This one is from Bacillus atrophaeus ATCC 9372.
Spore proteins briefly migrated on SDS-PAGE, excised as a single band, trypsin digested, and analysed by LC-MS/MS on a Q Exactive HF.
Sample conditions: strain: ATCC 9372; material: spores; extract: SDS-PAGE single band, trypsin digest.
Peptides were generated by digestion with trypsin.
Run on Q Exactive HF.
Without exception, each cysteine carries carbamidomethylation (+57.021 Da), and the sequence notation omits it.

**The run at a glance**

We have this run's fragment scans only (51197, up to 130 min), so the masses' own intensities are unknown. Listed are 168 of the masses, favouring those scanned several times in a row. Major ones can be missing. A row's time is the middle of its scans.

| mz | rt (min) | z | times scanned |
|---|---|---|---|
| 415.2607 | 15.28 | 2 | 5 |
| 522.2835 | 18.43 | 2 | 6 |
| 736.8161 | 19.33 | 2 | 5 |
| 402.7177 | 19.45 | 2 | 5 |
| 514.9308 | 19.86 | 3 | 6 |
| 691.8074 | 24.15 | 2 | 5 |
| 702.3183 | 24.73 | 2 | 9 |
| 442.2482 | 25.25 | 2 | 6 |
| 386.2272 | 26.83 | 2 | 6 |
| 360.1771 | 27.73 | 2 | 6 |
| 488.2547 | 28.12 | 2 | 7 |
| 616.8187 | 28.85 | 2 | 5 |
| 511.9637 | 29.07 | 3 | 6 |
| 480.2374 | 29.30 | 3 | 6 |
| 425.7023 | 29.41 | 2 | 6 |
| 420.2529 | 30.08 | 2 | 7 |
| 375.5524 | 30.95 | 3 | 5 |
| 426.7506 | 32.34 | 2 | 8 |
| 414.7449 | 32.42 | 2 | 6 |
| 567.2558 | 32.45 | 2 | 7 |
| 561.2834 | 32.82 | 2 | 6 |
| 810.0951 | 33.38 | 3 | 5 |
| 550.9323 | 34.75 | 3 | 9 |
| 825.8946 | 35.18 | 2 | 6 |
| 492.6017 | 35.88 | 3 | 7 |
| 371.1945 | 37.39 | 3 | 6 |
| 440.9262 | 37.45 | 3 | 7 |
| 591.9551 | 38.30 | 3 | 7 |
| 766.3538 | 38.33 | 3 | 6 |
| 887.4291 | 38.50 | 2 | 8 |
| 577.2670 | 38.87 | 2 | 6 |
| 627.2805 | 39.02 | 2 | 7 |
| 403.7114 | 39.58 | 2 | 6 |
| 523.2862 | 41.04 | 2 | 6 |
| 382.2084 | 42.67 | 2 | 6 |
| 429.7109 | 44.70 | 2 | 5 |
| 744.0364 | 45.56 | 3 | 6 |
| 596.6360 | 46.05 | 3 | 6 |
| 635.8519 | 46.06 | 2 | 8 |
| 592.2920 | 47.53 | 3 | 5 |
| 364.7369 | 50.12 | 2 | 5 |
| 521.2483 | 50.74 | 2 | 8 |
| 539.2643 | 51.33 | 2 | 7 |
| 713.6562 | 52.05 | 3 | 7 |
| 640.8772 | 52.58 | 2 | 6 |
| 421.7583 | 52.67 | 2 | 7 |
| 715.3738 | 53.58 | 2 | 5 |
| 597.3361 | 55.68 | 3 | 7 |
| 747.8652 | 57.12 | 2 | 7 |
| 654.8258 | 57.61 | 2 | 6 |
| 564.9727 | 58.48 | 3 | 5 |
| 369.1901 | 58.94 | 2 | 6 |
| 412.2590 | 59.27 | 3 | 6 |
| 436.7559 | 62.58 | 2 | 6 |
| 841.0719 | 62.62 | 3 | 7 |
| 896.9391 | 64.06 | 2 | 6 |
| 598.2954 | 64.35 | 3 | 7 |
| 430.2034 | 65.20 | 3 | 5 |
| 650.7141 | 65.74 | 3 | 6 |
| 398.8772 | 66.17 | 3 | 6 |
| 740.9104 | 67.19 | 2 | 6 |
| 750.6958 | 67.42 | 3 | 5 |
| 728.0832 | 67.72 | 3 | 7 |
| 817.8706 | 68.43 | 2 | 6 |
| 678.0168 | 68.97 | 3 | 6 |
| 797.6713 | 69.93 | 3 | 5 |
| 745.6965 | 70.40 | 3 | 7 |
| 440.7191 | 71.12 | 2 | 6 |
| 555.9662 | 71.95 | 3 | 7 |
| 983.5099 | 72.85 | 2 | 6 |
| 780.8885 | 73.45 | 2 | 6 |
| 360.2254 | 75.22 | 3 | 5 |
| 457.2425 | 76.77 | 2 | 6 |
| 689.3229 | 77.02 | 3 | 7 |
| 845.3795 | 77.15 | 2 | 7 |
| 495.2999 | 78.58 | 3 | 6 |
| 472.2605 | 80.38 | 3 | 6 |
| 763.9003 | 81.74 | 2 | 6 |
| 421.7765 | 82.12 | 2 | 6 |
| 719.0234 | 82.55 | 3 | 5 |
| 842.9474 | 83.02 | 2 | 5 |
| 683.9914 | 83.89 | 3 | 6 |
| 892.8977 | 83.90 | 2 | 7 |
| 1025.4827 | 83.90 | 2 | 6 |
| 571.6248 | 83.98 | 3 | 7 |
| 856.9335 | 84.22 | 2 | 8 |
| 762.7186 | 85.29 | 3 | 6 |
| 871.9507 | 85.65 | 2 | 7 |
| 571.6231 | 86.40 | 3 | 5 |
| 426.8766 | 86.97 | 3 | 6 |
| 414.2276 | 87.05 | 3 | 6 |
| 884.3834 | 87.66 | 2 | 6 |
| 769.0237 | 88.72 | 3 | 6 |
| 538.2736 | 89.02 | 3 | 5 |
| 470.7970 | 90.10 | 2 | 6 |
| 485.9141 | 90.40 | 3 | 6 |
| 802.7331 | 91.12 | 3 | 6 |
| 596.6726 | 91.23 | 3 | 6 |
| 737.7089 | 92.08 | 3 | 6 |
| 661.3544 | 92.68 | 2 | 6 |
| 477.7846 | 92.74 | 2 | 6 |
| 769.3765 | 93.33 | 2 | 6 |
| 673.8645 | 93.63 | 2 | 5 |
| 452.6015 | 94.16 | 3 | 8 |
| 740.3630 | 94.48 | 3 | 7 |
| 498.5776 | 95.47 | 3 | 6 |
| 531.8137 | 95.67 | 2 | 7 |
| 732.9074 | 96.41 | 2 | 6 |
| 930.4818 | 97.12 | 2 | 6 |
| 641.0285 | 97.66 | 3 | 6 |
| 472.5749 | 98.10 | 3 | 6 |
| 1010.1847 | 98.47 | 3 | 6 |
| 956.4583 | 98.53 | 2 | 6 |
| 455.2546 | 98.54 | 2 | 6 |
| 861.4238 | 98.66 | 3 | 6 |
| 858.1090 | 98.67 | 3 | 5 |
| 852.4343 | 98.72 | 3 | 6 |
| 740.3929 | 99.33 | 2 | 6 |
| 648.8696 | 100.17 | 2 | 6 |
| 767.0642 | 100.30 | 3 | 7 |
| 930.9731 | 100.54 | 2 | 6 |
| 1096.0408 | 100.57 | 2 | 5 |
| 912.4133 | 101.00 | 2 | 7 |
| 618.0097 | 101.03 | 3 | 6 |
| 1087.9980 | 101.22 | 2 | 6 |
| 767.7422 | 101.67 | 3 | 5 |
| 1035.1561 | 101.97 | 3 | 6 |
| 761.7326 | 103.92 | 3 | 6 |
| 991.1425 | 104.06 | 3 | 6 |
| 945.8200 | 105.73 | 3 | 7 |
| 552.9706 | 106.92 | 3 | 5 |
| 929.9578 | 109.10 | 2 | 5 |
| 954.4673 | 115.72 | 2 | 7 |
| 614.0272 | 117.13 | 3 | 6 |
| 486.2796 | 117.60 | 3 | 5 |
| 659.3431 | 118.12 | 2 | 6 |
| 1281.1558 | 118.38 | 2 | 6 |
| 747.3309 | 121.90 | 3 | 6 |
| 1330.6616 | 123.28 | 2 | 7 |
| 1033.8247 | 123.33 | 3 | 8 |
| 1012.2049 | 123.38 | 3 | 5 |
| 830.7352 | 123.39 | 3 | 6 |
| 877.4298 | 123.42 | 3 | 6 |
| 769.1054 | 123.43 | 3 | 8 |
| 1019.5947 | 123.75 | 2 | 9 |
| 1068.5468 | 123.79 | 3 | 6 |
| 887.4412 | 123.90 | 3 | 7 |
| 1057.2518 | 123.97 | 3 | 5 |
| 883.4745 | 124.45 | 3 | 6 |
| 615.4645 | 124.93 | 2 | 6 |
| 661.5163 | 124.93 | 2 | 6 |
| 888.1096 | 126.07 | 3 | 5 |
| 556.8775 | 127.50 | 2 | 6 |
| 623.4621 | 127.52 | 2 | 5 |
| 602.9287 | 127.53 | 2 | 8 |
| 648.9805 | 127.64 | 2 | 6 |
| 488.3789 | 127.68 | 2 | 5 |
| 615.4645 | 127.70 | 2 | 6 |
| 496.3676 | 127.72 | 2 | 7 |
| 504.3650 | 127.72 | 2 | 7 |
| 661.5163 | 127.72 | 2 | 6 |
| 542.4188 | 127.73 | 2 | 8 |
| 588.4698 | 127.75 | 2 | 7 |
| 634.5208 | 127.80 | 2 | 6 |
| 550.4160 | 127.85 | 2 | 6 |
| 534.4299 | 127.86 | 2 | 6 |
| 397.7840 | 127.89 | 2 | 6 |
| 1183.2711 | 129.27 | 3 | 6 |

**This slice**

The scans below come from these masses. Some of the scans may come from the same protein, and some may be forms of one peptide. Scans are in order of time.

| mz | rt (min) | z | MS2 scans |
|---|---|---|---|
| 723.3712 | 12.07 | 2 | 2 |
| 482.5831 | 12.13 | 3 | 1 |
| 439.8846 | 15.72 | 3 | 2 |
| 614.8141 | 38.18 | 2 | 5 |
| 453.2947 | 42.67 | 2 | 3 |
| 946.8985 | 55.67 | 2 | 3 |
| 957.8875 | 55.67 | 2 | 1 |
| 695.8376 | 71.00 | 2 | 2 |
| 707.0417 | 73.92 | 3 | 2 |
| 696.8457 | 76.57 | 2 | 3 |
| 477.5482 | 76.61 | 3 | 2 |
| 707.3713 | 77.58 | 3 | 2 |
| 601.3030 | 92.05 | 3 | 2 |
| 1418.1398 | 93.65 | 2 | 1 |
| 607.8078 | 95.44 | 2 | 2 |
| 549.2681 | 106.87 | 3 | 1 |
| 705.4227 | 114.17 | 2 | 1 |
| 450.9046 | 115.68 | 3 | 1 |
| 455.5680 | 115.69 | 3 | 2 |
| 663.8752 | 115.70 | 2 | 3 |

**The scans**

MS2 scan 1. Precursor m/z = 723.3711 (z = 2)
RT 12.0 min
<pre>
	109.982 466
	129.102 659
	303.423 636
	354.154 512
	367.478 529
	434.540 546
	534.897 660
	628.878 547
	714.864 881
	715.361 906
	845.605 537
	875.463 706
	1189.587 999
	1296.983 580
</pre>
Best candidate: KQAQDSVKEEAGR
Assignment confidence: tentative
Interpreted peaks: {"y8": 875.46, "y11 +AQD": 1189.59, "p-NH3^2+": 714.86, "p-NH3^2+ iso1": 715.36}

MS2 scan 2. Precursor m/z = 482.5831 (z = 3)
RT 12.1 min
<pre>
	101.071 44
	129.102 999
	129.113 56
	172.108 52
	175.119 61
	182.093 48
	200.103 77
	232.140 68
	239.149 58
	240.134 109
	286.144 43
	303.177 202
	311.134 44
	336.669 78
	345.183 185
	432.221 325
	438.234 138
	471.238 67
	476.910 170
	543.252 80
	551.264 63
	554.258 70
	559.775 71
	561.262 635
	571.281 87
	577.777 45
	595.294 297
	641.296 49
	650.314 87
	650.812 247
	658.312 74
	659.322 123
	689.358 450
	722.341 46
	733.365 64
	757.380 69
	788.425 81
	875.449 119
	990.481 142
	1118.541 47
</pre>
Best candidate: KQAQDSVKEEAGR
Assignment confidence: confident
Interpreted peaks: {"y1 +R": 175.12, "y2 +G": 232.14, "y3 +A": 303.18, "y4 +E": 432.22, "y5 +E": 561.26, "y6 +K": 689.36, "y6^2+": 345.18, "y7 +V": 788.43, "y8 +S": 875.45, "y8^2+": 438.23, "y9 +D": 990.48, "y10 +Q": 1118.54, "y10^2+": 559.78, "y11^2+ +A": 595.29, "y12^2+ +Q": 659.32, "b5": 571.28, "b5^2+": 286.14, "b6 +S": 658.31, "b7 +V": 757.38, "y5-H2O": 543.25, "y6-NH3^2+": 336.67, "y10-NH3^2+": 551.26, "y12-H2O^2+": 650.31, "y12-NH3^2+": 650.81, "b2-H2O": 239.15, "b2-NH3": 240.13, "b5-NH3": 554.26, "b6-NH3": 641.30, "p-NH3^3+": 476.91, "int. QA-CO": 172.11, "int. QA": 200.10, "Q immonium": 101.07, "R immonium": 129.11}

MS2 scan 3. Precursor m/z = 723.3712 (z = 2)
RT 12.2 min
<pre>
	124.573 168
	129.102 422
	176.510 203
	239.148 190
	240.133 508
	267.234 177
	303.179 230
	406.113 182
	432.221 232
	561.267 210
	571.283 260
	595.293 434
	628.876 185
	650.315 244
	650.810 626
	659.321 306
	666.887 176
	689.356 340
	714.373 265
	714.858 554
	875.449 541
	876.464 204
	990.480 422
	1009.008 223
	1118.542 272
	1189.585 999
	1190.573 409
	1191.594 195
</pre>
The same neutral mass as scan 2, in a different charge state and at about the same time. Shared peaks include that scan's y4, y5, y6, y8, y9, y10, y11^2+ and y12^2+.
Best candidate: KQAQDSVKEEAGR
Assignment confidence: confident
Interpreted peaks: {"y3 +AGR": 303.18, "y4 +E": 432.22, "y5 +E": 561.27, "y6 +K": 689.36, "y8 +SV": 875.45, "y9 +D": 990.48, "y10 +Q": 1118.54, "y11 +A": 1189.59, "y11^2+": 595.29, "y12^2+ +Q": 659.32, "b5": 571.28, "y12-H2O^2+": 650.32, "y12-NH3^2+": 650.81, "b2-H2O": 239.15, "b2-NH3": 240.13, "p-H2O^2+": 714.37, "p-NH3^2+": 714.86}

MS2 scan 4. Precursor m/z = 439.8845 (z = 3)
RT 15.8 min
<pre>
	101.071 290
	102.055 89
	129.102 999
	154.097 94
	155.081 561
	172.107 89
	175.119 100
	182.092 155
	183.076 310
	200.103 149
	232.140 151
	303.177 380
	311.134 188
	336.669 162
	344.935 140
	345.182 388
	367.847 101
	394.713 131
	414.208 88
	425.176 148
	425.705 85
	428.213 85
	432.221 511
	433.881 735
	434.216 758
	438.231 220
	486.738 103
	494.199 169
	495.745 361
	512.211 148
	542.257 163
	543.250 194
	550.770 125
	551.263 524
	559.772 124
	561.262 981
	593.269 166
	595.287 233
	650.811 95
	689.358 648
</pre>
Relative to scan 2, this peptide measures about 128.10 Da lighter. Shared peaks include that scan's y3, y4, y5, y6, y6^2+, y8^2+, y10^2+ and y11^2+.
Best candidate: QAQDSVKEEAGR
Assignment confidence: confident
Interpreted peaks: {"y1 +R": 175.12, "y2 +G": 232.14, "y3 +A": 303.18, "y4 +E": 432.22, "y5 +E": 561.26, "y6 +K": 689.36, "y6^2+": 345.18, "y7^2+ +V": 394.71, "y8^2+ +S": 438.23, "y9^2+ +D": 495.75, "y10^2+ +Q": 559.77, "y11^2+ +A": 595.29, "b2 +QA": 200.10, "y4-H2O": 414.21, "y5-H2O": 543.25, "y6-NH3^2+": 336.67, "y9-H2O^2+": 486.74, "y10-H2O^2+": 550.77, "y10-NH3^2+": 551.26, "b2-H2O": 182.09, "b2-NH3": 183.08, "b3-NH3": 311.13, "b4-H2O": 425.18, "b5-H2O": 512.21, "a1": 101.07, "a2": 172.11, "p-H2O^3+": 433.88, "E immonium": 102.06, "p-H2O^3+ iso1": 434.22}

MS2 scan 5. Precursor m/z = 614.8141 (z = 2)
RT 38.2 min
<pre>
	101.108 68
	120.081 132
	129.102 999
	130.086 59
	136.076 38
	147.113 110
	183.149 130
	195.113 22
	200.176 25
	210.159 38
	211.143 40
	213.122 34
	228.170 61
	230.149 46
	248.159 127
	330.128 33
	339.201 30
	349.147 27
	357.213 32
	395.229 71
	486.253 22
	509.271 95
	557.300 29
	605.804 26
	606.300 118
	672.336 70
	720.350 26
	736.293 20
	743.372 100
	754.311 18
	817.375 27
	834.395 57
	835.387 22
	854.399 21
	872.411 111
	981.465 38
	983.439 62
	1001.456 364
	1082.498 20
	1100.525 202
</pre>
Best candidate: KVEEAYNFTK
Assignment confidence: confident
Interpreted peaks: {"y1 +K": 147.11, "y2 +T": 248.16, "y3 +F": 395.23, "y4 +N": 509.27, "y5 +Y": 672.34, "y6 +A": 743.37, "y7 +E": 872.41, "y8 +E": 1001.46, "y9 +V": 1100.53, "b2 +KV": 228.17, "b3 +E": 357.21, "b4 +E": 486.25, "b6 +AY": 720.35, "b7 +N": 834.40, "b8 +F": 981.47, "y1-H2O": 129.10, "y1-NH3": 130.09, "y2-H2O": 230.15, "y7-H2O": 854.40, "y8-H2O": 983.44, "b2-H2O": 210.16, "b2-NH3": 211.14, "b3-H2O": 339.20, "b7-NH3": 817.38, "a1": 101.11, "a2": 200.18, "p-H2O^2+": 605.80, "p-NH3^2+": 606.30, "int. EEA": 330.13, "F immonium": 120.08, "Y immonium": 136.08}

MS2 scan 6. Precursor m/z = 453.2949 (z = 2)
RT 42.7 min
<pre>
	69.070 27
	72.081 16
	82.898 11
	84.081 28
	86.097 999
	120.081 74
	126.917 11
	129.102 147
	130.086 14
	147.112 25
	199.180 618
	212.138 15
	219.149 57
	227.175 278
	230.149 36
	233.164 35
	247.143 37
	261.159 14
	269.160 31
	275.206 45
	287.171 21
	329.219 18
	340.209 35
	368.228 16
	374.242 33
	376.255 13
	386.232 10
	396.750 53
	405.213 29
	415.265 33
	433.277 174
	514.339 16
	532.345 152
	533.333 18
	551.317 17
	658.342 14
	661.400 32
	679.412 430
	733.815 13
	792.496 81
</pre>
Best candidate: ILFVGTKK
Assignment confidence: confident
Interpreted peaks: {"y1 +K": 147.11, "y2 +K": 275.21, "y3 +T": 376.26, "y4 +G": 433.28, "y5 +V": 532.35, "y6 +F": 679.41, "y6^2+": 340.21, "y7 +L": 792.50, "y7^2+": 396.75, "b2 +IL": 227.18, "b3 +F": 374.24, "y1-H2O": 129.10, "y1-NH3": 130.09, "y4-H2O": 415.27, "y5-H2O": 514.34, "y6-H2O": 661.40, "a2": 199.18, "int. TK-H2O": 212.14, "int. FV-CO": 219.15, "int. TK": 230.15, "int. LF-CO": 233.16, "int. FV": 247.14, "int. LF": 261.16, "int. GTK-H2O": 269.16, "int. GTK": 287.17, "int. FVGT": 405.21, "V immonium": 72.08, "K-NH3 immonium": 84.08, "L/I immonium": 86.10, "F immonium": 120.08}

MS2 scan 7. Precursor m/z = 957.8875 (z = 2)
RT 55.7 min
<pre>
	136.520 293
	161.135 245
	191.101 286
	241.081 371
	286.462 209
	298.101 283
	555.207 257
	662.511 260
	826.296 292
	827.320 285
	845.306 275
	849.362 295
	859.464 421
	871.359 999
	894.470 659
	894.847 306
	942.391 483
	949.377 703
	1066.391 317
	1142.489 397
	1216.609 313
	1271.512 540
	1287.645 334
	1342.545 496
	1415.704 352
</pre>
Best candidate: QGEEEAEEAAPETETTTA + a sodium ion in place of a proton (+21.982 Da) (site open)
Assignment confidence: tentative
Interpreted peaks: {"y2 +TA": 191.10, "y8": 871.36, "y9 +A": 942.39, "y11 +EA": 1142.49, "y12 +E": 1271.51, "y13 +A": 1342.55, "b3-NH3": 298.10, "b5-H2O": 555.21, "p-NH3^2+": 949.38}

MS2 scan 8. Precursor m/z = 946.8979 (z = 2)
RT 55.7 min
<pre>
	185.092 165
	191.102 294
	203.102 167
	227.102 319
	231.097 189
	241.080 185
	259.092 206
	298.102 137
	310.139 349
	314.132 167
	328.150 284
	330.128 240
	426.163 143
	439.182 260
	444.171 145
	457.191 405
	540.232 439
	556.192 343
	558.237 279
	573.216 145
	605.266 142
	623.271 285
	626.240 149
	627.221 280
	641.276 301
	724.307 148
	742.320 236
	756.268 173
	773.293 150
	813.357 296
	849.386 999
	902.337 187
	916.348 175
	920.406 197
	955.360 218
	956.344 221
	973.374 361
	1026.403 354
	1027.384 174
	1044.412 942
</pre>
Best candidate: QGEEEAEEAAPETETTTA
Assignment confidence: fairly confident
Interpreted peaks: {"y2 +TA": 191.10, "y8": 849.39, "b4": 444.17, "b5 +E": 573.22, "b7 +AE": 773.29, "b8 +E": 902.34, "b9 +A": 973.37, "b10 +A": 1044.41, "b3-NH3": 298.10, "b4-H2O": 426.16, "b5-NH3": 556.19, "b6-H2O": 626.24, "b6-NH3": 627.22, "b7-NH3": 756.27, "b9-H2O": 955.36, "b9-NH3": 956.34, "b10-H2O": 1026.40, "b10-NH3": 1027.38, "int. TT-H2O": 185.09, "int. TT": 203.10, "int. PE": 227.10, "int. ET": 231.10, "int. EE-H2O": 241.08, "int. EE": 259.09, "int. PET-H2O": 310.14, "int. PET": 328.15, "int. EEA": 330.13, "int. PETE": 457.19, "int. PETET": 558.24}

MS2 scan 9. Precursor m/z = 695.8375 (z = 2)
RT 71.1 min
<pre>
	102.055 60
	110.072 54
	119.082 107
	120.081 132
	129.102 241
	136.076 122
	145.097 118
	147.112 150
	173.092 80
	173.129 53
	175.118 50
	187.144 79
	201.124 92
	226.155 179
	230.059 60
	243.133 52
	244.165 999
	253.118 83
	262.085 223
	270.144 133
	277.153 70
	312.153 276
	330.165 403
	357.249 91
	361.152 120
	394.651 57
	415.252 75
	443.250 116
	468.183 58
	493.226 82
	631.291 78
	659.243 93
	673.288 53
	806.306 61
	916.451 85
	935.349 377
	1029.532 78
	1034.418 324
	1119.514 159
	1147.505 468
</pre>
Best candidate: M[Oxidation]QE[Dehydrated]NGTFEVLPK
Assignment confidence: doubtful
Alternative assignments: M[Oxidation]QENGTFE[Dehydrated]VLPK (doubtful); M[Oxidation]QENGT[Dehydrated]FEVLPK (doubtful)
Too few site-determining ions to place the modification firmly.
Interpreted peaks under the best match: {"y1 +K": 147.11, "y2 +P": 244.17, "y3 +L": 357.25, "b6": 659.24, "b7 +F": 806.31, "b8 +E": 935.35, "b9 +V": 1034.42, "b10 +L": 1147.51, "y1-H2O": 129.10, "y2-H2O": 226.16, "a10": 1119.51, "E immonium": 102.06, "F immonium": 120.08}

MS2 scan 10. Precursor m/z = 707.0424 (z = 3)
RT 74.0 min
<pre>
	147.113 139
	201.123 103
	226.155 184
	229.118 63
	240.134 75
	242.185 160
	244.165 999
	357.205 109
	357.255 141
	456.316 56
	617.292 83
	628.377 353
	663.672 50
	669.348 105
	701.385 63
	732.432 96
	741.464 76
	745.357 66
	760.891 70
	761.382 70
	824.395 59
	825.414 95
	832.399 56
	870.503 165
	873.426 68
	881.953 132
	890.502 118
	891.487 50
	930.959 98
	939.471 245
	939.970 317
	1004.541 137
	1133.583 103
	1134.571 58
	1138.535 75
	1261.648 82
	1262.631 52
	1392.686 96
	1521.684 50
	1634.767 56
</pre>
Best candidate: LKDIEKMQENGTFEVLPK
Assignment confidence: confident
Interpreted peaks: {"y1 +K": 147.11, "y2 +P": 244.17, "y3 +L": 357.26, "y4 +V": 456.32, "y6 +FE": 732.43, "y8 +GT": 890.50, "y9 +N": 1004.54, "y10 +E": 1133.58, "y11 +Q": 1261.65, "y12 +M": 1392.69, "y13^2+ +K": 760.89, "y14^2+ +E": 825.41, "y16^2+ +DI": 939.47, "y17^3+ +K": 669.35, "b2 +LK": 242.19, "b14^2+": 832.40, "b15^2+ +V": 881.95, "y2-H2O": 226.16, "y16-NH3^2+": 930.96, "b15-NH3^2+": 873.43, "int. DI-CO": 201.12, "int. DI": 229.12, "y16^2+ iso1": 939.97}

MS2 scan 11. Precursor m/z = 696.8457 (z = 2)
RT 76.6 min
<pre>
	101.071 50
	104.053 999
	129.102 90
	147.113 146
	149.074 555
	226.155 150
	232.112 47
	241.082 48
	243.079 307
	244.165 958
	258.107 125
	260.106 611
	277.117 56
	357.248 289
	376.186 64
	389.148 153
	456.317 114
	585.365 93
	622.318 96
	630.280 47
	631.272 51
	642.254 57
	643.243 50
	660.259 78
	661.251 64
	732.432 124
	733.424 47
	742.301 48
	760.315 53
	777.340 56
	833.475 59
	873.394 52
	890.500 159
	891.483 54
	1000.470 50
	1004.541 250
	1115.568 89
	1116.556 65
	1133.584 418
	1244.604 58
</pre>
Relative to scan 10, the neutral mass is about 726.43 Da lighter. The peaks in common include scan 10's y1, y2, y3, y4, y6, y8, y9 and y10.
Best candidate: MQENGTFEVLPK
Assignment confidence: confident
Interpreted peaks: {"y1 +K": 147.11, "y2 +P": 244.17, "y3 +L": 357.25, "y4 +V": 456.32, "y5 +E": 585.37, "y6 +F": 732.43, "y7 +T": 833.48, "y8 +G": 890.50, "y9 +N": 1004.54, "y10 +E": 1133.58, "b2 +MQ": 260.11, "b3 +E": 389.15, "b6 +NGT": 661.25, "y1-H2O": 129.10, "y2-H2O": 226.16, "y10-H2O": 1115.57, "y10-NH3": 1116.56, "y11-NH3": 1244.60, "y11-H2O^2+": 622.32, "b2-NH3": 243.08, "b6-H2O": 643.24, "a2": 232.11, "int. QE": 258.11, "int. FE": 277.12, "int. FEV": 376.19, "Q immonium": 101.07, "M immonium": 104.05}

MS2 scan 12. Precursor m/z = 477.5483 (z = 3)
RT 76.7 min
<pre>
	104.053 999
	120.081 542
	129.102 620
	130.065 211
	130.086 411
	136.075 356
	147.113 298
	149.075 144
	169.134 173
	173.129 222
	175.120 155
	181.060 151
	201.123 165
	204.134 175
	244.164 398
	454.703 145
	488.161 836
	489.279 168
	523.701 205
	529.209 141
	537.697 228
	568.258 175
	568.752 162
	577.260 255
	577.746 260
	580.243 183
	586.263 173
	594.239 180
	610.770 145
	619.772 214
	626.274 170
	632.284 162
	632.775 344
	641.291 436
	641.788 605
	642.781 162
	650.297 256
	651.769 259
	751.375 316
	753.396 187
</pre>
Best candidate: MQENGTFEVLPK and a calcium ion in place of two protons (+37.947 Da), position not fixed by the fragments
Assignment confidence: tentative
Interpreted peaks: {"y1 +K": 147.11, "y2 +P": 244.16, "y10^2+": 586.26, "y11^2+ +Q": 650.30, "y1-H2O": 129.10, "y1-NH3": 130.09, "y10-H2O^2+": 577.26, "y10-NH3^2+": 577.75, "y11-H2O^2+": 641.29, "y11-NH3^2+": 641.79, "M immonium": 104.05, "F immonium": 120.08}

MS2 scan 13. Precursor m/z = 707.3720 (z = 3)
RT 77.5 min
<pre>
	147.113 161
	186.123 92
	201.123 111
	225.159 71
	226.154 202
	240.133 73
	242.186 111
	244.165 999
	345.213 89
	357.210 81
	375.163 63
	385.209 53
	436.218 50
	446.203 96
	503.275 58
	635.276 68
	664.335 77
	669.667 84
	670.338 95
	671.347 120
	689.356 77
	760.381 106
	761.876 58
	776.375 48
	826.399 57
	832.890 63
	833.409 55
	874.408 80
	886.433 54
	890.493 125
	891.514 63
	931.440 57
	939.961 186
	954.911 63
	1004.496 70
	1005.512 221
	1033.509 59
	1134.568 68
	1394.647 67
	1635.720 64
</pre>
Relative to scan 10, this peptide measures about 0.99 Da heavier. Recurring here: scan 10's b2, y1, y2 and y8. Shifted by that mass, divided by the ion's charge: that scan's b14^2+ to 832.89, y9 to 1005.51, y10 to 1134.57, y16^2+ to 939.96.
Best candidate: LKDIEKMQEN[Deamidated]GTFEVLPK
Assignment confidence: fairly confident
Interpreted peaks: {"y1 +K": 147.11, "y2 +P": 244.17, "y8": 890.49, "y9 +N[Deamidated]": 1005.51, "y9^2+": 503.28, "y10 +E": 1134.57, "y16^2+": 939.96, "b2 +LK": 242.19, "b3 +D": 357.21, "b14^2+": 832.89, "y2-H2O": 226.15, "y16-NH3^2+": 931.44, "b2-NH3": 225.16}

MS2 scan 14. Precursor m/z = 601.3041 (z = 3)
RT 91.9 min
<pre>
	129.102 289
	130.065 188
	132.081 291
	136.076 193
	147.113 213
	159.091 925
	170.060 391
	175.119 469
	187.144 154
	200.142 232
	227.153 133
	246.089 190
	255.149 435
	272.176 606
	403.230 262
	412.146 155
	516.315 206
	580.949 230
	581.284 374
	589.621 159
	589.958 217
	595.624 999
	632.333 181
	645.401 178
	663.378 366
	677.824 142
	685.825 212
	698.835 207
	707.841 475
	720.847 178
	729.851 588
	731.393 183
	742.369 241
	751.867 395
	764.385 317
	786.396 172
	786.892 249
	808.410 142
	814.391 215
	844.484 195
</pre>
Best candidate: WLGGTLTNFETIQKR + a potassium ion in place of a proton (+37.956 Da) (site open)
Assignment confidence: tentative
Interpreted peaks: {"y1 +R": 175.12, "y5": 645.40, "y13^2+": 751.87, "y14^2+ +L": 808.41, "b14^2+": 814.39, "a2": 272.18, "p-NH3^3+": 595.62, "W immonium": 159.09}

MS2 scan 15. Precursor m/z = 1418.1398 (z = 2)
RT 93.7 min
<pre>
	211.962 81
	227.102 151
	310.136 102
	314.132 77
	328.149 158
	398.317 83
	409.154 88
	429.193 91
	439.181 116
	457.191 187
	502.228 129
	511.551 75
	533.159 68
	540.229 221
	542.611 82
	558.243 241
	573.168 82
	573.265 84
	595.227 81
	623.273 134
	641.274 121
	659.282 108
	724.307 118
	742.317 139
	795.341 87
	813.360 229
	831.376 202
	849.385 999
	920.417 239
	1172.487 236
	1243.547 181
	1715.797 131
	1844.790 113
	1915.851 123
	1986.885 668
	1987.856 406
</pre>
Relative to scan 8, this peptide measures about 942.48 Da heavier. Shared peaks include scan 8's y8. Moved by the same mass: that scan's b7 to 1715.80 (b16 here), b8 to 1844.79 (b17 here), b9 to 1915.85 (b18 here), b10 to 1986.89 (b19 here).
Best candidate: MADAILEAKQGEEEAEEAAPETETTTA
Assignment confidence: tentative
Interpreted peaks: {"y8": 849.39, "y9 +A": 920.42, "b5": 502.23, "b16": 1715.80, "b17 +E": 1844.79, "b18 +A": 1915.85, "b19 +A": 1986.89, "y8-H2O": 831.38, "int. PE": 227.10, "int. PET-H2O": 310.14, "int. PET": 328.15, "int. PETE": 457.19, "int. PETETT": 659.28}

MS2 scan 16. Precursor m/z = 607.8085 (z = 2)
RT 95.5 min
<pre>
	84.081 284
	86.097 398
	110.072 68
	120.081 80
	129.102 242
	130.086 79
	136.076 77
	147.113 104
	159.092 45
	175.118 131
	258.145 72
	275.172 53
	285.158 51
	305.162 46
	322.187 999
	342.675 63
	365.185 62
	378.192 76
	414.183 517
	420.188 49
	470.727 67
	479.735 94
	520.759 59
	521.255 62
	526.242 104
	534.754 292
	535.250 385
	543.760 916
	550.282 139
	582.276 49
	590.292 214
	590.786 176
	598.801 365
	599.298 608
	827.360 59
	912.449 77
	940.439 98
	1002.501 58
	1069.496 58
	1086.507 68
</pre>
Best candidate: NGIYIIDLQK with a calcium ion in place of two protons (+37.947 Da); the site is not settled
Assignment confidence: tentative
Interpreted peaks: {"y1 +K": 147.11, "y2 +Q": 275.17, "b3 +NGI": 285.16, "b7": 827.36, "b8 +L": 940.44, "y1-H2O": 129.10, "y1-NH3": 130.09, "y2-NH3": 258.15, "y7-H2O": 912.45, "p-H2O^2+": 598.80, "p-NH3^2+": 599.30, "K-NH3 immonium": 84.08, "L/I immonium": 86.10, "Y immonium": 136.08}

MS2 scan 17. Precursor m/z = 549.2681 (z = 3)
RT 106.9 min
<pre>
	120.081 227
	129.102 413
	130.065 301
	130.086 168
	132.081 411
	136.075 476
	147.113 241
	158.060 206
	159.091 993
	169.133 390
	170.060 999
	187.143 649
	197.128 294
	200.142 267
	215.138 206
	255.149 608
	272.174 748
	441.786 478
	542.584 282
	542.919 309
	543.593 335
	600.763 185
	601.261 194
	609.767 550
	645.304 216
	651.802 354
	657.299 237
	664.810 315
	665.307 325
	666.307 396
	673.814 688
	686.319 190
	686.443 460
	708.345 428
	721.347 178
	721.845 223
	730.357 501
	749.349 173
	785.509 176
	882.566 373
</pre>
Best candidate: WLGGTLTNFETIQK with a calcium ion in place of two protons (+37.947 Da); the site is not settled
Assignment confidence: tentative
Interpreted peaks: {"y1 +K": 147.11, "y11^2+": 645.30, "y12^2+ +G": 673.81, "y13^2+ +L": 730.36, "y1-H2O": 129.10, "y1-NH3": 130.09, "y12-H2O^2+": 664.81, "y12-NH3^2+": 665.31, "y13-H2O^2+": 721.35, "y13-NH3^2+": 721.85, "a2": 272.17, "p-NH3^3+": 543.59, "F immonium": 120.08, "W immonium": 159.09}

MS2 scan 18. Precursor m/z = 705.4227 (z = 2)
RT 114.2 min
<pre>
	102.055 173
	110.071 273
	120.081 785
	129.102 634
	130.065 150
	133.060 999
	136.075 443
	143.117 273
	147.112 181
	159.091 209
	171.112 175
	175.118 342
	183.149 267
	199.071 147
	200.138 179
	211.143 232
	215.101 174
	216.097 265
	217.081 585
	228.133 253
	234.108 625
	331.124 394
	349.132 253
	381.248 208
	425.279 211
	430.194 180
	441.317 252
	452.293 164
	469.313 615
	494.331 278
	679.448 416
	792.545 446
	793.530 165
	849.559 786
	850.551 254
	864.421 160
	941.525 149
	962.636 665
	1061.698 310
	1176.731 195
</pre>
Best candidate: KLNIPIIGIVDTN
Assignment confidence: confident
Interpreted peaks: {"y1 +N": 133.06, "y2 +T": 234.11, "y3 +D": 349.13, "y9": 941.53, "b4": 469.31, "b6 +PI": 679.45, "b8 +IG": 849.56, "b8^2+": 425.28, "b9 +I": 962.64, "b10 +V": 1061.70, "b11 +D": 1176.73, "y2-H2O": 216.10, "y2-NH3": 217.08, "y3-H2O": 331.12, "y4-H2O": 430.19, "a4": 441.32, "int. IG-CO": 143.12, "int. IG": 171.11, "int. IP-CO": 183.15, "int. LN-CO": 200.14, "int. IP": 211.14, "int. VD": 215.10, "int. LN": 228.13, "int. PIIG": 381.25, "int. PIIGI": 494.33}

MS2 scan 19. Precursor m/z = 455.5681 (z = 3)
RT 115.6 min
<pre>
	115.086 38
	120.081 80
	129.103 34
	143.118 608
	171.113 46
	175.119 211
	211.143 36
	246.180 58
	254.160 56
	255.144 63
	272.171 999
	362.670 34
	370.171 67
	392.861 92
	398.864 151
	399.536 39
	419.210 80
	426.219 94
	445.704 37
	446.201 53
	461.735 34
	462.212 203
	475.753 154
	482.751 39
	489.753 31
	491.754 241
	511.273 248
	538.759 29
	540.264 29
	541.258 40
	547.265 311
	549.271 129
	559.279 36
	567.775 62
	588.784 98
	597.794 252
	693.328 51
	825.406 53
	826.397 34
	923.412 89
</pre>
Best candidate: GLPDALFIIDPR with a calcium ion in place of two protons (+37.947 Da) (unlocalised)
Assignment confidence: tentative
Interpreted peaks: {"y1 +R": 175.12, "y2 +P": 272.17, "y8^2+": 491.75, "y9^2+ +D": 549.27, "y10^2+ +P": 597.79, "y10^3+": 398.86, "b2 +GL": 171.11, "y2-H2O": 254.16, "y2-NH3": 255.14, "y8-H2O^2+": 482.75, "y9-H2O^2+": 540.26, "y10-H2O^2+": 588.78, "a2": 143.12, "int. LP": 211.14, "F immonium": 120.08}

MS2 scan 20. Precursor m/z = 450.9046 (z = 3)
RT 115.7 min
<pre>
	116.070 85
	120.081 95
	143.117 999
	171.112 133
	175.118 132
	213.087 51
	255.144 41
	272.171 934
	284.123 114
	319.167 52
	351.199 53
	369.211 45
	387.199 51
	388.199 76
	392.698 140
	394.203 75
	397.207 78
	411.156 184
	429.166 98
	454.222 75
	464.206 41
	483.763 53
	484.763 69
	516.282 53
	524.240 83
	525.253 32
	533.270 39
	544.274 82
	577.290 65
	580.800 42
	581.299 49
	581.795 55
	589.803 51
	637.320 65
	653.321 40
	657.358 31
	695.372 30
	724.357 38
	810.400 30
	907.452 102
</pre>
Best candidate: GLPDALFIIDPR + an aluminium ion in place of three protons (+23.958 Da) (site open)
Assignment confidence: fairly confident
Interpreted peaks: {"y1 +R": 175.12, "y2 +P": 272.17, "y3 +D[Cation:Al]": 411.16, "y4 +I": 524.24, "y5 +I": 637.32, "y5^2+": 319.17, "y6^2+ +F": 392.70, "y8^2+ +AL": 484.76, "y10^3+ +PD": 394.20, "b2 +GL": 171.11, "b5 +PDA": 454.22, "y2-NH3": 255.14, "y9-H2O^2+": 533.27, "y10-H2O^2+": 581.80, "a2": 143.12, "int. PD": 213.09, "int. PDA": 284.12, "int. LPDA": 397.21, "int. PDALF": 544.27, "int. PDALFI": 657.36, "F immonium": 120.08}

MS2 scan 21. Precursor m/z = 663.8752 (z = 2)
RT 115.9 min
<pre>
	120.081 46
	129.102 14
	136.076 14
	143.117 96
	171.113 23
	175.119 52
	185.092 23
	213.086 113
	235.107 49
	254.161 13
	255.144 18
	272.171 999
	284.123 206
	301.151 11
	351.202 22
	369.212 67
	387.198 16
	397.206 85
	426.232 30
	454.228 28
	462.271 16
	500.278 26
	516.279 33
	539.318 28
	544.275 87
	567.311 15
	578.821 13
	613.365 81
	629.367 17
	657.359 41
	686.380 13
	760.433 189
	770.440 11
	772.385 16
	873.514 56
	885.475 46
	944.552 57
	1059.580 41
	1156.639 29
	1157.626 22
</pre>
Against scan 20, this peptide measures about 23.96 Da lighter. Recurring here: scan 20's b2, b5, y1 and y2. Moved by the same mass: that scan's y3 to 387.20, y4 to 500.28, y5 to 613.37.
Best candidate: GLPDALFIIDPR
Assignment confidence: confident
Interpreted peaks: {"y1 +R": 175.12, "y2 +P": 272.17, "y3 +D": 387.20, "y4 +I": 500.28, "y5 +I": 613.37, "y6 +F": 760.43, "y7 +L": 873.51, "y8 +A": 944.55, "y9 +D": 1059.58, "y10 +P": 1156.64, "y10^2+": 578.82, "b2 +GL": 171.11, "b5 +PDA": 454.23, "b6 +L": 567.31, "y2-H2O": 254.16, "y2-NH3": 255.14, "a2": 143.12, "a5": 426.23, "a6": 539.32, "int. PD-CO": 185.09, "int. PD": 213.09, "int. PDA": 284.12, "int. LPDA": 397.21, "int. PDALF": 544.28, "int. PDALFI": 657.36, "F immonium": 120.08}

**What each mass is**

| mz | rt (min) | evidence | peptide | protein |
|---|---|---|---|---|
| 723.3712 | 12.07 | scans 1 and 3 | KQAQDSVKEEAGR | rpsB |
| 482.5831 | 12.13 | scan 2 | KQAQDSVKEEAGR | rpsB |
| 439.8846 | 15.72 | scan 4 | QAQDSVKEEAGR | rpsB |
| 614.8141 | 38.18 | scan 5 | KVEEAYNFTK | rpsB |
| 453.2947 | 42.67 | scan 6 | ILFVGTKK | rpsB |
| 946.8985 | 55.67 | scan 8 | QGEEEAEEAAPETETTTA | rpsB |
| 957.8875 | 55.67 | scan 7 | QGEEEAEEAAPETETTTA with a sodium ion in place of a proton (+21.982 Da); the site is not settled (only a guess) | rpsB, if the peptide is right |
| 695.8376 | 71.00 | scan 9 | M[Oxidation]QE[Dehydrated]NGTFEVLPK (site uncertain) | rpsB |
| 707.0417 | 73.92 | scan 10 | LKDIEKMQENGTFEVLPK | rpsB |
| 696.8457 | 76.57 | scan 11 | MQENGTFEVLPK | rpsB |
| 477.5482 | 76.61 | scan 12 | MQENGTFEVLPK and a calcium ion in place of two protons (+37.947 Da), position not fixed by the fragments (only a guess) | rpsB, if the peptide is right |
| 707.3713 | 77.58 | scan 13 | LKDIEKMQEN[Deamidated]GTFEVLPK | rpsB |
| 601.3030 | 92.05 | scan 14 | WLGGTLTNFETIQKR with a potassium ion in place of a proton (+37.956 Da) (unlocalised) (only a guess) | rpsB, if the peptide is right |
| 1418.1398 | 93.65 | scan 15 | MADAILEAKQGEEEAEEAAPETETTTA (uncertain) | rpsB, if the peptide is right |
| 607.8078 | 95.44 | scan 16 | NGIYIIDLQK, carrying a calcium ion in place of two protons (+37.947 Da) at an undetermined site (only a guess) | rpsB, if the peptide is right |
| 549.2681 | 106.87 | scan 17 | WLGGTLTNFETIQK plus a calcium ion in place of two protons (+37.947 Da), site not determined (only a guess) | rpsB, if the peptide is right |
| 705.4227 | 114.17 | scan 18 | KLNIPIIGIVDTN | rpsB |
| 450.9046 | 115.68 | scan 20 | GLPDALFIIDPR, carrying an aluminium ion in place of three protons (+23.958 Da) at an undetermined site | rpsB |
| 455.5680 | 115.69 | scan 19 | GLPDALFIIDPR + a calcium ion in place of two protons (+37.947 Da) (site open) (only a guess) | rpsB, if the peptide is right |
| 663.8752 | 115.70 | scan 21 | GLPDALFIIDPR | rpsB |

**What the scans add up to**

- Scans 2, 3, 4, 5, 6, 8, 9, 10, 11, 13, 18, 20 and 21: 9 peptides of Small ribosomal subunit protein uS2 (rpsB, A0ABM5LWD6). These scans cover residues 49-58, 67-86, 114-131, 156-167, 178-190 and 226-243 of its 243 residues. Scans 1, 7, 12, 14, 15, 16, 17 and 19 may belong here too.